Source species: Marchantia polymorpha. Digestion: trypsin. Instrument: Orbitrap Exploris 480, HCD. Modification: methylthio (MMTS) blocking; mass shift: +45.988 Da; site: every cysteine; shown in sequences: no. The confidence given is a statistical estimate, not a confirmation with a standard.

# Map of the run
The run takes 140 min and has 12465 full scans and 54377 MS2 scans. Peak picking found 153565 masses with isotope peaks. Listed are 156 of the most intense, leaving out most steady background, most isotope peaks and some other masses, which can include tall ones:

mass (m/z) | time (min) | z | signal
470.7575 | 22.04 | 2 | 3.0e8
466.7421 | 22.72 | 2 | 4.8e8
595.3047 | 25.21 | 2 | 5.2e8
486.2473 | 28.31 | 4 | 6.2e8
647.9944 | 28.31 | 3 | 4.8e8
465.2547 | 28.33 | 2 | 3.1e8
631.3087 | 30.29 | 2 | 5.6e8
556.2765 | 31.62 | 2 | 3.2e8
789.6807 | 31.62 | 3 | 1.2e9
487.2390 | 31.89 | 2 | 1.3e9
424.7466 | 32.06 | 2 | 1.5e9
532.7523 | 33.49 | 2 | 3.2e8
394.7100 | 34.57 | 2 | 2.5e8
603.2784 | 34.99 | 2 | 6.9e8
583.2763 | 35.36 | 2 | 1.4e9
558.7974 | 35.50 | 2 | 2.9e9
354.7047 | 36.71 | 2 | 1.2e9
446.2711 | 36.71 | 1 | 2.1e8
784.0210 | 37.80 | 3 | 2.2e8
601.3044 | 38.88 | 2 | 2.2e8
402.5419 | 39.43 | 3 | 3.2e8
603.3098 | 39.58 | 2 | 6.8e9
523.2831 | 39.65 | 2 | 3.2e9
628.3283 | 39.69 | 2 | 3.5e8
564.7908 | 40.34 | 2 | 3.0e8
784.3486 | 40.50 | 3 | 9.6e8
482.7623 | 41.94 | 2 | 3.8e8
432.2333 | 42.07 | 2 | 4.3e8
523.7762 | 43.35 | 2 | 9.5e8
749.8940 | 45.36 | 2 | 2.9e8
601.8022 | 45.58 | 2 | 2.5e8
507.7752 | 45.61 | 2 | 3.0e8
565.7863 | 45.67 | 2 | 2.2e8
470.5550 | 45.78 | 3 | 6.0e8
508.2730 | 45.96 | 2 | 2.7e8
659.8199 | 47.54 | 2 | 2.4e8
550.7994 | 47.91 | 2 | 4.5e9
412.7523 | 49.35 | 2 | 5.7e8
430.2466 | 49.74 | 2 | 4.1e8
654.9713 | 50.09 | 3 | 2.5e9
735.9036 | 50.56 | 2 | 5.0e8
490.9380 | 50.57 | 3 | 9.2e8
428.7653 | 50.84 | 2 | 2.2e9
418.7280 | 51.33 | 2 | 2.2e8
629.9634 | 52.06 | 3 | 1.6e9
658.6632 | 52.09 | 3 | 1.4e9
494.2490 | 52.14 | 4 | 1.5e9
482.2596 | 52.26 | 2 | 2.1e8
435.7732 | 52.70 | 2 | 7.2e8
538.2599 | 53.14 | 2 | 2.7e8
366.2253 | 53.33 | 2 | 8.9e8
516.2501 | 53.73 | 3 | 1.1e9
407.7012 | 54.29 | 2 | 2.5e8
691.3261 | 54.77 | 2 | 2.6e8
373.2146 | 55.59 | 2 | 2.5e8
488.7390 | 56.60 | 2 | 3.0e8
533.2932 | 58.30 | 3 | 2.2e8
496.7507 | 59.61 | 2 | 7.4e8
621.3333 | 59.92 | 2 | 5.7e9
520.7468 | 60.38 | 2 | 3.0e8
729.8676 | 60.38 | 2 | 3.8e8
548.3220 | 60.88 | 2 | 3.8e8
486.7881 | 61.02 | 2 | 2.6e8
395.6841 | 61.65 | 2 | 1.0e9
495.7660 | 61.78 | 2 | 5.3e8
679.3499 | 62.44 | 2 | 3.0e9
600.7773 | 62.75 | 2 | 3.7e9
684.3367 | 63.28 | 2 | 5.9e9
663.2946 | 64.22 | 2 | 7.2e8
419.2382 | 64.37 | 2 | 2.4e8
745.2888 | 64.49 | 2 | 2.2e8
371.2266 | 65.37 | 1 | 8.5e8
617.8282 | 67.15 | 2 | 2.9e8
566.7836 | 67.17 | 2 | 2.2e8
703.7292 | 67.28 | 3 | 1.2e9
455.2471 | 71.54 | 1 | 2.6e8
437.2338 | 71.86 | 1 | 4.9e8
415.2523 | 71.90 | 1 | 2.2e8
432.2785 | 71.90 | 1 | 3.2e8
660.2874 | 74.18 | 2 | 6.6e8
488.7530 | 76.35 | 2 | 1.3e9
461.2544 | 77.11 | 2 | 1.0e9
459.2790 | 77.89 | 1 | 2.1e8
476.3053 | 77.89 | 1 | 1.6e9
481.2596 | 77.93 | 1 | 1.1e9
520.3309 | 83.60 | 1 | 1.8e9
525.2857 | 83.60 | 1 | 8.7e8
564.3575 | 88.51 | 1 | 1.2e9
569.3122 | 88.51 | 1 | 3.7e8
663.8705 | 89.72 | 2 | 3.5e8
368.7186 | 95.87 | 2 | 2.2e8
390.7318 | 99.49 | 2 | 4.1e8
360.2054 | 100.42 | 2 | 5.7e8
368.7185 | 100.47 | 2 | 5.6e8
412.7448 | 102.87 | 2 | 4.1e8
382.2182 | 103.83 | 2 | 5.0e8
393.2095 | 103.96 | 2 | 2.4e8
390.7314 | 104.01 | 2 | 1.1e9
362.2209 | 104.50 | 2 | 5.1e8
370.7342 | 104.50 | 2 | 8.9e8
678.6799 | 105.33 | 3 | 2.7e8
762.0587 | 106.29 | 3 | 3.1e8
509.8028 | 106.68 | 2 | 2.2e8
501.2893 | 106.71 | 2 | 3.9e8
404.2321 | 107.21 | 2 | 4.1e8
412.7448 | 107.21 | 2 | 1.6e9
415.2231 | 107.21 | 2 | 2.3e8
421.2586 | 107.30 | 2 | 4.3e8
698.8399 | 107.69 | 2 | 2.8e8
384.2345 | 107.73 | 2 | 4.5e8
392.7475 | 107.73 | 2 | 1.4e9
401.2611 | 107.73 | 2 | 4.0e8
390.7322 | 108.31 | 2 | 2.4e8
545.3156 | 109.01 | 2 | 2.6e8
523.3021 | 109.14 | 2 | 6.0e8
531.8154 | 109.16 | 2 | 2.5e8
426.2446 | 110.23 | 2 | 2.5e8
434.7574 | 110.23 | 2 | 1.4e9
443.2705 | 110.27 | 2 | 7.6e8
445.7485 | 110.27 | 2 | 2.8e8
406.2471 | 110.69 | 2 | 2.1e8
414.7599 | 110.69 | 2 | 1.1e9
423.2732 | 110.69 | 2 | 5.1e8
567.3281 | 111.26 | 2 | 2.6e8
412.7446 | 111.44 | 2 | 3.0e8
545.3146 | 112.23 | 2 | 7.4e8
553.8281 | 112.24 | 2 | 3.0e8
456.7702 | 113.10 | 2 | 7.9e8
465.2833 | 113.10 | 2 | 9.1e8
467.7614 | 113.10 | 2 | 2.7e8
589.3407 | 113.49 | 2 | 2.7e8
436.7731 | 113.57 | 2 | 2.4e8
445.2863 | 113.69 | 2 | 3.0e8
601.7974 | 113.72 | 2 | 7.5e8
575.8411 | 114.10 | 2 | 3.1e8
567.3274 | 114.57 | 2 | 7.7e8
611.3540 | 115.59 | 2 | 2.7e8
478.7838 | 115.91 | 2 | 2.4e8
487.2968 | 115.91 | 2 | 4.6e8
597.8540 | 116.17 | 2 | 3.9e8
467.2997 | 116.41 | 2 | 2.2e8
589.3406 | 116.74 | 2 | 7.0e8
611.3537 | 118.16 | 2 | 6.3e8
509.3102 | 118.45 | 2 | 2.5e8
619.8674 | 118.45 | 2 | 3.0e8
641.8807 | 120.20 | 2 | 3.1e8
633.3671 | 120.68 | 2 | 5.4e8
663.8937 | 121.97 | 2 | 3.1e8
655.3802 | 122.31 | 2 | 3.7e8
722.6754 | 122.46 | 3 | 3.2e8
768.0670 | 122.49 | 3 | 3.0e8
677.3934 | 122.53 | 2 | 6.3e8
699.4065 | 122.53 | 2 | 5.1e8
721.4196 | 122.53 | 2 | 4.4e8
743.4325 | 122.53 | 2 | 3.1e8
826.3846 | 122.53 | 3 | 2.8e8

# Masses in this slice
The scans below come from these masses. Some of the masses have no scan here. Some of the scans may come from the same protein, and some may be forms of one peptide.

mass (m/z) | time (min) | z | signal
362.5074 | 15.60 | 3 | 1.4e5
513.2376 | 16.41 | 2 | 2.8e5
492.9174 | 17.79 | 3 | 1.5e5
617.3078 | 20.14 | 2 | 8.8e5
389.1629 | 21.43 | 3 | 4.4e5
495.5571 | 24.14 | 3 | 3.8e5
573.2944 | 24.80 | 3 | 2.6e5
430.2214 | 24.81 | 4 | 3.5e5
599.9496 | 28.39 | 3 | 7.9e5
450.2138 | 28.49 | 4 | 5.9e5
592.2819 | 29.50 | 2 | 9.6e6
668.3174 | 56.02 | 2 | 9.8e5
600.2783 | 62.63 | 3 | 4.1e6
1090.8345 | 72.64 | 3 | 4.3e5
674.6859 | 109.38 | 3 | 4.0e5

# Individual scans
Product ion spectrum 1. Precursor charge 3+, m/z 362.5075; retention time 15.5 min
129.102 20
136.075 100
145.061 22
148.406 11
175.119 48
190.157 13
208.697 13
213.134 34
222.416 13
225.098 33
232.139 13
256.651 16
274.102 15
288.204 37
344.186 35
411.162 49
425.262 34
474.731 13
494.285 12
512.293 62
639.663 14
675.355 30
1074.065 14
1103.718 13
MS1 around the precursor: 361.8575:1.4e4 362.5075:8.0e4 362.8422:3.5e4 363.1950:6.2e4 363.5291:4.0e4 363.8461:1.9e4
Peptide: HSGEYSHLR
Assignment confidence: near certain
Peak identities: 136.08 (Imm-Y); 145.06 (int. SG); 175.12 (y1); 213.13 (y3++); 225.10 (b2); 256.65 (y4++); 274.10 (int. SGE); 288.20 (y2); 411.16 (b4); 425.26 (y3); 474.73 (y8++); 494.29 (y4-H2O); 512.29 (y4); 675.36 (y5)

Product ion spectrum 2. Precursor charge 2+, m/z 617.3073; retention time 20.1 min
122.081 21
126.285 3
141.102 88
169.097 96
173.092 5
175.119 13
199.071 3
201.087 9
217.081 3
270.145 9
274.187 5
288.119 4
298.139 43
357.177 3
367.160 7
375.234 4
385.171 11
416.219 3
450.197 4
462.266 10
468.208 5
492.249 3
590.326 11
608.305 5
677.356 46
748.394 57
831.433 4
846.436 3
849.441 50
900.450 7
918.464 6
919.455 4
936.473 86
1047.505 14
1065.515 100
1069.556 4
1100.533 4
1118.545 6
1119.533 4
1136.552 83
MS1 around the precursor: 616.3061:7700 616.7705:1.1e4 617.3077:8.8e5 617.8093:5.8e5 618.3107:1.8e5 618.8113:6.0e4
Peptide: PAESTASQSTVR
Assignment confidence: near certain
Peak identities: 141.10 (a2); 169.10 (b2); 173.09 (int. TA); 175.12 (y1); 199.07 (int. ES-H2O); 201.09 (int. AE); 217.08 (int. ES); 270.15 (a3); 274.19 (y2); 288.12 (int. AES); 298.14 (b3); 357.18 (a4); 367.16 (b4-H2O); 375.23 (y3); 385.17 (b4); 416.22 (y8-H2O++); 462.27 (y4); 468.21 (b5-H2O); 590.33 (y5); 608.31 (p-H2O++); 677.36 (y6); 748.39 (y7); 831.43 (y8-H2O); 849.44 (y8); 918.46 (y9-H2O); 919.46 (y9-NH3); 936.47 (y9); 1047.51 (y10-H2O); 1065.52 (y10); 1118.55 (y11-H2O); 1119.53 (y11-NH3); 1136.55 (y11)

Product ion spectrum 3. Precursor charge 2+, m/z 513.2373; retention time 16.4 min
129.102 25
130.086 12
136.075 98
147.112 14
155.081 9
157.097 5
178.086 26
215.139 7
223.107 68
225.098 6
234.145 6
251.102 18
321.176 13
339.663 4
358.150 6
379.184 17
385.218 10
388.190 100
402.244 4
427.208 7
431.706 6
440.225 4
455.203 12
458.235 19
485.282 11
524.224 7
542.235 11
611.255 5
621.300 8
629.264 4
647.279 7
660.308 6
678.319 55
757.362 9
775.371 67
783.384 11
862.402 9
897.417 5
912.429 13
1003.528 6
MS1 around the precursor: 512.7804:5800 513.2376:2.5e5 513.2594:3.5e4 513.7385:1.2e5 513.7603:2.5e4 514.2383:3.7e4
Peptide: YSPGYHSSK
Assignment confidence: near certain
Peak identities: 129.10 (y1-H2O); 130.09 (y1-NH3); 136.08 (Imm-Y); 147.11 (y1); 155.08 (int. PG); 223.11 (a2); 225.10 (int. HS); 234.15 (y2); 251.10 (b2); 321.18 (y3); 339.66 (y6++); 358.15 (int. GYH); 379.18 (y7-H2O++); 388.19 (y7++); 431.71 (y8++); 440.23 (y4-H2O); 455.20 (int. PGYH); 458.24 (y4); 542.24 (int. PGYHS); 621.30 (y5); 629.26 (int. PGYHSS); 660.31 (y6-H2O); 678.32 (y6); 757.36 (y7-H2O); 775.37 (y7); 862.40 (y8)

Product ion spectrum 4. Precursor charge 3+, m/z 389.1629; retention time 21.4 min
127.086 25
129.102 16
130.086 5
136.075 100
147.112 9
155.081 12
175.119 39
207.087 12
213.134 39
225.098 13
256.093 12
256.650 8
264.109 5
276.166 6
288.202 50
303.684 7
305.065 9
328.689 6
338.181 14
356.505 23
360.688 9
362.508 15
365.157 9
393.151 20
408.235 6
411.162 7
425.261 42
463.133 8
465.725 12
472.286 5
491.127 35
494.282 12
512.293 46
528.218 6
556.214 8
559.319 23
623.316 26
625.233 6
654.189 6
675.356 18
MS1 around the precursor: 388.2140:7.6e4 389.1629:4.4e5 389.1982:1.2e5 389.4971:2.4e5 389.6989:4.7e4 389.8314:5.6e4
Against scan 1, the neutral mass is about 79.97 Da heavier. The peaks in common include that scan's y1, y2, y3, y3++, y4, y4++ and y5. Moved by the same mass: scan 1's b2 to 305.07, b4 to 491.13.
Peptide: HS(ph)GEYSHLR
Assignment confidence: very likely
Peak identities: 136.08 (Imm-Y); 175.12 (y1); 207.09 (b2-H3PO4); 213.13 (y3++); 225.10 (int. SH); 256.65 (y4++); 264.11 (b3-H3PO4); 288.20 (y2); 305.07 (b2); 338.18 (y5++); 356.51 (p-H3PO4+++); 393.15 (b4-H3PO4); 408.24 (y3-NH3); 425.26 (y3); 463.13 (a4); 465.73 (y8-H3PO4++); 491.13 (b4); 494.28 (y4-H2O); 512.29 (y4); 556.21 (b5-H3PO4); 654.19 (b5); 675.36 (y5)

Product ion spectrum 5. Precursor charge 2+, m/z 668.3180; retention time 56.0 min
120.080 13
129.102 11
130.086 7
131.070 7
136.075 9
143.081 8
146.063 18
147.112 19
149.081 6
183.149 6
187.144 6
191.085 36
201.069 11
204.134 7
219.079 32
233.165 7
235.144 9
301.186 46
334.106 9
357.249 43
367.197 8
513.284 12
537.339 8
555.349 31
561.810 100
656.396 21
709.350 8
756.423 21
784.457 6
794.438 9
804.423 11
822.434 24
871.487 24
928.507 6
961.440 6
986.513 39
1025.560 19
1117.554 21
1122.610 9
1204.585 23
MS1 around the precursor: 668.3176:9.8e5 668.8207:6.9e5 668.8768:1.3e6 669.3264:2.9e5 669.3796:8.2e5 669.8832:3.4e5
Peptide: MSMDSQTPTPLK
Assignment confidence: near certain
Peak identities: 129.10 (y1-H2O); 130.09 (y1-NH3); 147.11 (y1); 191.09 (a2); 201.07 (b2-H2O); 219.08 (b2); 334.11 (int. SMD); 357.25 (y3); 537.34 (y5-H2O); 555.35 (y5); 656.40 (y6); 784.46 (y7); 871.49 (y8); 986.51 (y9); 1117.55 (y10); 1204.59 (y11)
Probable co-eluting peptide: LTPPATPGSTLPGK [z=2] - 204.13 (y2); 301.19 (y3); 756.42 (y8); 822.43 (b9); 928.51 (y10); 1025.56 (y11); 1122.61 (y12)

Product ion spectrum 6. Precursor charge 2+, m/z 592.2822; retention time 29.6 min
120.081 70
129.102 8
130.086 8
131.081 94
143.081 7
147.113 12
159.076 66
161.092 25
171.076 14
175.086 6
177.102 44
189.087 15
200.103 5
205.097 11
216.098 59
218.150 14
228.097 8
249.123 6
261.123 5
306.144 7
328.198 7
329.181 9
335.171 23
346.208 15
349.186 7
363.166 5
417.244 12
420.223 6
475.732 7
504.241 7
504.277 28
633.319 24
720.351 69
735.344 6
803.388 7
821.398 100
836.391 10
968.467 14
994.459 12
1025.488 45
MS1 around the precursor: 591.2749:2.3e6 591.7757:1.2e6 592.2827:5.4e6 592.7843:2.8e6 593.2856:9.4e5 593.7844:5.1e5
Peptide: SAGFTSESAQAK
Assignment confidence: near certain
Peak identities: 120.08 (Imm-F); 129.10 (y1-H2O); 130.09 (y1-NH3); 131.08 (a2); 147.11 (y1); 159.08 (b2); 161.09 (int. TS-CO); 171.08 (int. TS-H2O); 177.10 (int. GF-CO); 189.09 (int. TS); 200.10 (int. AQ); 205.10 (int. GF); 216.10 (b3); 218.15 (y2); 249.12 (int. FT); 306.14 (int. GFT); 328.20 (y3-H2O); 329.18 (y3-NH3); 335.17 (a4); 346.21 (y3); 363.17 (b4); 417.24 (y4); 475.73 (y9-H2O++); 504.24 (y10-H2O++); 504.28 (y5); 633.32 (y6); 720.35 (y7); 803.39 (y8-H2O); 821.40 (y8); 968.47 (y9); 1025.49 (y10)

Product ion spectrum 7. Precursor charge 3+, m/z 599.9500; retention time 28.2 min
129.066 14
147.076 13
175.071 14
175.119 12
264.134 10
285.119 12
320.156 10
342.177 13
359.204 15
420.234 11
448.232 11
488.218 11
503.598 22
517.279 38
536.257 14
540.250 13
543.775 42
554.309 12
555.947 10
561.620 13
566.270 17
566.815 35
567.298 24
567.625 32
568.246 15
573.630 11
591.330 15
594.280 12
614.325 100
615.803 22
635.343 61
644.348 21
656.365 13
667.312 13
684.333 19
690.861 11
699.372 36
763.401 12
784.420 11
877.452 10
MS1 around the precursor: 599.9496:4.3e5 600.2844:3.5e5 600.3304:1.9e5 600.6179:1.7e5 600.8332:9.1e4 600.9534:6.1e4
Peptide: SSQQHVRPPS(ph)PSAPSR
Assignment confidence: very likely
Peak identities: 147.08 (a2); 175.07 (b2); 175.12 (y1); 285.12 (b3-H2O); 342.18 (y3-NH3); 359.20 (y3); 488.22 (y9++); 540.25 (a5); 543.78 (b10-H3PO4++); 566.27 (y10++); 566.82 (y11-H3PO4++); 567.30 (p-H3PO4+++); 568.25 (b5); 594.28 (p-NH3+++); 614.33 (y6); 615.80 (y11++); 635.34 (y12-H3PO4++); 667.31 (b6); 684.33 (y12++); 699.37 (y13-H3PO4++); 763.40 (y14-H3PO4++); 877.45 (y9-H3PO4)

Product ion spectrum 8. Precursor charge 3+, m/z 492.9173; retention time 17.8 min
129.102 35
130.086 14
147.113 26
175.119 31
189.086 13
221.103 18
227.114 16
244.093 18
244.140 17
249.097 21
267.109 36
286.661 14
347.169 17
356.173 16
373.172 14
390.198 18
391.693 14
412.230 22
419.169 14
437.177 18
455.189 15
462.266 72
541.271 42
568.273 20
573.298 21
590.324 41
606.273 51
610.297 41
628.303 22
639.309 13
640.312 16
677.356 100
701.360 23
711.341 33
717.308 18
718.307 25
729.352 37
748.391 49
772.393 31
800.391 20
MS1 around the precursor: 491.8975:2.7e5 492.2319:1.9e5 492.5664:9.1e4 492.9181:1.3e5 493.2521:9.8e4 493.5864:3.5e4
Relative to scan 2, the neutral mass is about 243.13 Da heavier. Shared peaks include scan 2's y1, y4, y5, y6 and y7. Shifted by that mass: that scan's b2 to 412.23 (b4 here), b3 to 541.27 (b5 here), b4 to 628.30 (b6 here).
Peptide: SRPAESTASQSTVR
Assignment confidence: near certain
Peak identities: 175.12 (y1); 189.09 (int. ST); 227.11 (b2-NH3); 244.14 (b2); 286.66 (y5-H2O++); 356.17 (b7-H2O++); 391.69 (b8-H2O++); 412.23 (b4); 462.27 (y4); 541.27 (b5); 573.30 (y5-NH3); 590.32 (y5); 610.30 (b6-H2O); 628.30 (b6); 677.36 (y6); 701.36 (a7); 711.34 (b7-H2O); 729.35 (b7); 748.39 (y7); 772.39 (a8); 800.39 (b8)

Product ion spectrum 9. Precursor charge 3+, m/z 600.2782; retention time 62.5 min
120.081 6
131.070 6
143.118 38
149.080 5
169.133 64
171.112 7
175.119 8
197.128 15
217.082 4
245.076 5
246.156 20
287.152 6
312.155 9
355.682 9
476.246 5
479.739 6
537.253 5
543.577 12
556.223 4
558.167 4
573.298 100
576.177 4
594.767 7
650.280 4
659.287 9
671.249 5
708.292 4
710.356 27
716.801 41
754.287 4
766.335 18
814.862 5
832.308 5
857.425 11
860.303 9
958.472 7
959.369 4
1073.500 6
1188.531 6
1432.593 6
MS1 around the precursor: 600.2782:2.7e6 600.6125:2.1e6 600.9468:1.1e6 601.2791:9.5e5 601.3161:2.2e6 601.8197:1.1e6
Peptide: GLPVDEDDTFHPTEAR
Assignment confidence: near certain
Peak identities: 120.08 (Imm-F); 143.12 (a2); 169.13 (int. PV-CO); 171.11 (b2); 175.12 (y1); 197.13 (int. PV); 217.08 (int. DT); 245.08 (int. DE); 246.16 (y2); 287.15 (y5++); 312.16 (int. PVD); 355.68 (y6++); 476.25 (y4); 479.74 (y8++); 537.25 (y9++); 543.58 (y14+++); 556.22 (int. PVDED); 573.30 (y5); 594.77 (y10++); 650.28 (y11-H2O++); 659.29 (y11++); 671.25 (int. PVDEDD); 708.29 (y12-NH3++); 710.36 (y6); 716.80 (y12++); 766.34 (y13++); 814.86 (y14++); 857.43 (y7); 958.47 (y8); 1073.50 (y9); 1188.53 (y10); 1432.59 (y12)

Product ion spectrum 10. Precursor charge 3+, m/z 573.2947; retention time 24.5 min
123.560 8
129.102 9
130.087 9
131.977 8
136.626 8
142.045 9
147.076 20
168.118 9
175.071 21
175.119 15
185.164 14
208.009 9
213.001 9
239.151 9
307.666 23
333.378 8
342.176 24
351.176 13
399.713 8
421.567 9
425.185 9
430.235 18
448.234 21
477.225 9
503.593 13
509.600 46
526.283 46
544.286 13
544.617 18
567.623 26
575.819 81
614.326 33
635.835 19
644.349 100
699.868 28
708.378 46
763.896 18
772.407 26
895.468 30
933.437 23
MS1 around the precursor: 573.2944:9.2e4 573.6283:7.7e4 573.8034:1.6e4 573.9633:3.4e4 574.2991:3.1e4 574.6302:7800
Compared with scan 7, the neutral mass is about 79.97 Da lighter. Recurring here: that scan's b2, y1 and y6. Shifted by that mass, divided by the ion's charge: that scan's y9++ to 448.23, y10++ to 526.28, y11++ to 575.82, y12++ to 644.35.
Peptide: SSQQHVRPPSPSAPSR
Assignment confidence: near certain
Peak identities: 147.08 (a2); 175.07 (b2); 175.12 (y1); 307.67 (y6++); 342.18 (y3-NH3); 448.23 (y9++); 526.28 (y10++); 544.29 (y15+++); 544.62 (y15+++ isotope); 567.62 (p-NH3+++); 575.82 (y11++); 614.33 (y6); 635.84 (y12-NH3++); 644.35 (y12++); 699.87 (y13-NH3++); 708.38 (y13++); 763.90 (y14-NH3++); 772.41 (y14++); 895.47 (y9)

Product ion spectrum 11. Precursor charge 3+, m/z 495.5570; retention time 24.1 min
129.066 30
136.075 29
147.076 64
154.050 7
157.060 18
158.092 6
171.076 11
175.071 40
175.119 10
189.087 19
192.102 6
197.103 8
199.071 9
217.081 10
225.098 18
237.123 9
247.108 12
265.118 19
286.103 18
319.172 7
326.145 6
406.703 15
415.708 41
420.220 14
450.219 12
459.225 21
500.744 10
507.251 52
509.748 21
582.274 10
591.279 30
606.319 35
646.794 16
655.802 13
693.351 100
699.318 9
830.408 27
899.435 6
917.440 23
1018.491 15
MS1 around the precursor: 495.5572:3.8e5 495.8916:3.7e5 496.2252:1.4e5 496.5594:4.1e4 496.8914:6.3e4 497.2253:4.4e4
Peptide: SSEYTSHSVSTSGR
Assignment confidence: near certain
Peak identities: 136.08 (Imm-Y); 147.08 (a2); 157.06 (b2-H2O); 158.09 (y1-NH3); 171.08 (int. TS-H2O); 175.07 (b2); 175.12 (y1); 189.09 (int. TS); 197.10 (int. SH-CO); 199.07 (int. SE-H2O); 217.08 (int. SE); 225.10 (int. SH); 237.12 (int. YT-CO); 247.11 (int. YT-H2O); 265.12 (int. YT); 286.10 (b3-H2O); 319.17 (y3); 326.15 (int. TSH); 406.70 (y8-H2O++); 415.71 (y8++); 420.22 (y4); 450.22 (y9-H2O++); 459.23 (y9++); 500.74 (y10-H2O++); 507.25 (y5); 509.75 (y10++); 582.27 (y11-H2O++); 591.28 (y11++); 606.32 (y6); 646.79 (y12-H2O++); 655.80 (y12++); 693.35 (y7); 699.32 (y13++); 830.41 (y8); 899.44 (y9-H2O); 917.44 (y9); 1018.49 (y10)

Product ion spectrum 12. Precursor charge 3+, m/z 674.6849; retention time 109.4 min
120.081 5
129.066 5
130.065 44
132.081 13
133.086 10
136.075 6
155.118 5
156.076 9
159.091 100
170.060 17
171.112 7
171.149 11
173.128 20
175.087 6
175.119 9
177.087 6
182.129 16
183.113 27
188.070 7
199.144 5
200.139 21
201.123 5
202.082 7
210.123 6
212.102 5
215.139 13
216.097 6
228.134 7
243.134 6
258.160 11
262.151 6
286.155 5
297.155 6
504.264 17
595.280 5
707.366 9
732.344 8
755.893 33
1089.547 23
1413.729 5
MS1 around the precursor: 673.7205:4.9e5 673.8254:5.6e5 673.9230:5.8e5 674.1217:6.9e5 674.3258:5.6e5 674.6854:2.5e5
Peptide: ELAPTPPNLPFIHFDASR
Assignment confidence: very likely
Peak identities: 120.08 (Imm-F); 175.12 (y1); 215.14 (a2); 216.10 (y4-NH3++); 243.13 (b2); 262.15 (y2); 595.28 (y5); 707.37 (y12++); 732.34 (y6); 755.89 (y13++); 1089.55 (y9); 1413.73 (y12)

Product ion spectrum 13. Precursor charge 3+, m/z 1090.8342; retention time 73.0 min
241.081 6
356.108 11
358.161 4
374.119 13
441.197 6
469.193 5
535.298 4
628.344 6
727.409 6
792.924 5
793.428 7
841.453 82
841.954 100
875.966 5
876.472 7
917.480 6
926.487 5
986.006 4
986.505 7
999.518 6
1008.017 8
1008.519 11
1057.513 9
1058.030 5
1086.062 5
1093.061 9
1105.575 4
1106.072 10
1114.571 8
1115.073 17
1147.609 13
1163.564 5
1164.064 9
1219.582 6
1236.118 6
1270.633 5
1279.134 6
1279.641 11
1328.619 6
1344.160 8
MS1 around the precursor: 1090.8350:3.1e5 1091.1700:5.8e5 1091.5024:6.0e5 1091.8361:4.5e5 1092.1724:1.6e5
Peptide: EEDLESNQGGVYTS(ph)PPPSRPPPEVPTGPTR
Assignment confidence: very likely
Peak identities: 241.08 (b2-H2O); 356.11 (b3-H2O); 358.16 (int. EDL); 374.12 (b3); 469.19 (b4-H2O); 535.30 (int. PPPSR); 628.34 (y6); 727.41 (y7); 792.92 (y15++); 793.43 (y15++ isotope); 841.45 (y16++); 841.95 (y16++ isotope); 875.97 (y17-H3PO4++); 876.47 (y17-H3PO4++ isotope); 926.49 (y18-H3PO4++); 1008.02 (y19-H3PO4++); 1008.52 (y19-H3PO4++ isotope); 1086.06 (y21-H3PO4++); 1114.57 (y22-H3PO4++); 1115.07 (y22-H3PO4++ isotope); 1147.61 (y11); 1163.56 (y22++); 1164.06 (y22++ isotope); 1279.13 (y25-H3PO4++); 1279.64 (y25-H3PO4++ isotope)

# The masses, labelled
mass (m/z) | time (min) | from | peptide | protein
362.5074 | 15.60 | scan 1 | HSGEYSHLR | BAR domain-containing protein (A0A176W0Q8)
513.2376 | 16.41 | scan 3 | YSPGYHSSK | BAR domain-containing protein (A0A176W0Q8)
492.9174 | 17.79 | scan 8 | SRPAESTASQSTVR | BAR domain-containing protein (A0A176W0Q8)
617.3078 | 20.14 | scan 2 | PAESTASQSTVR | BAR domain-containing protein (A0A176W0Q8)
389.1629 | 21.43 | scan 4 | HS(ph)GEYSHLR | BAR domain-containing protein (A0A176W0Q8)
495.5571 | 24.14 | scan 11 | SSEYTSHSVSTSGR | BAR domain-containing protein (A0A176W0Q8)
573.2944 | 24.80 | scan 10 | SSQQHVRPPSPSAPSR | BAR domain-containing protein (A0A176W0Q8)
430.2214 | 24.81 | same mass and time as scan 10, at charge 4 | SSQQHVRPPSPSAPSR | BAR domain-containing protein (A0A176W0Q8)
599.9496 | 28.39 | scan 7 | SSQQHVRPPS(ph)PSAPSR | BAR domain-containing protein (A0A176W0Q8)
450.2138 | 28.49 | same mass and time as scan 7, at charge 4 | SSQQHVRPPS(ph)PSAPSR | BAR domain-containing protein (A0A176W0Q8)
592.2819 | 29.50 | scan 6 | SAGFTSESAQAK | BAR domain-containing protein (A0A176W0Q8)
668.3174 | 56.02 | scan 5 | MSMDSQTPTPLK | BAR domain-containing protein (A0A176W0Q8)
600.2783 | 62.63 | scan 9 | GLPVDEDDTFHPTEAR | BAR domain-containing protein (A0A176W0Q8)
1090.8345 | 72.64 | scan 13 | EEDLESNQGGVYTS(ph)PPPSRPPPEVPTGPTR | BAR domain-containing protein (A0A176W0Q8)
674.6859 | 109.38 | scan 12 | ELAPTPPNLPFIHFDASR | BAR domain-containing protein (A0A176W0Q8)

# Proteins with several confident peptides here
- Scans 1, 2, 3, 4, 5, 6, 7, 8, 9, 10, 11, 12 and 13: 11 peptides of BAR domain-containing protein (AXG93_4368s2360, A0A176W0Q8). These scans cover residues 365-373, 420-428, 436-481, 492-505, 539-550, 712-725, 812-829 and 838-865 of its 909 residues.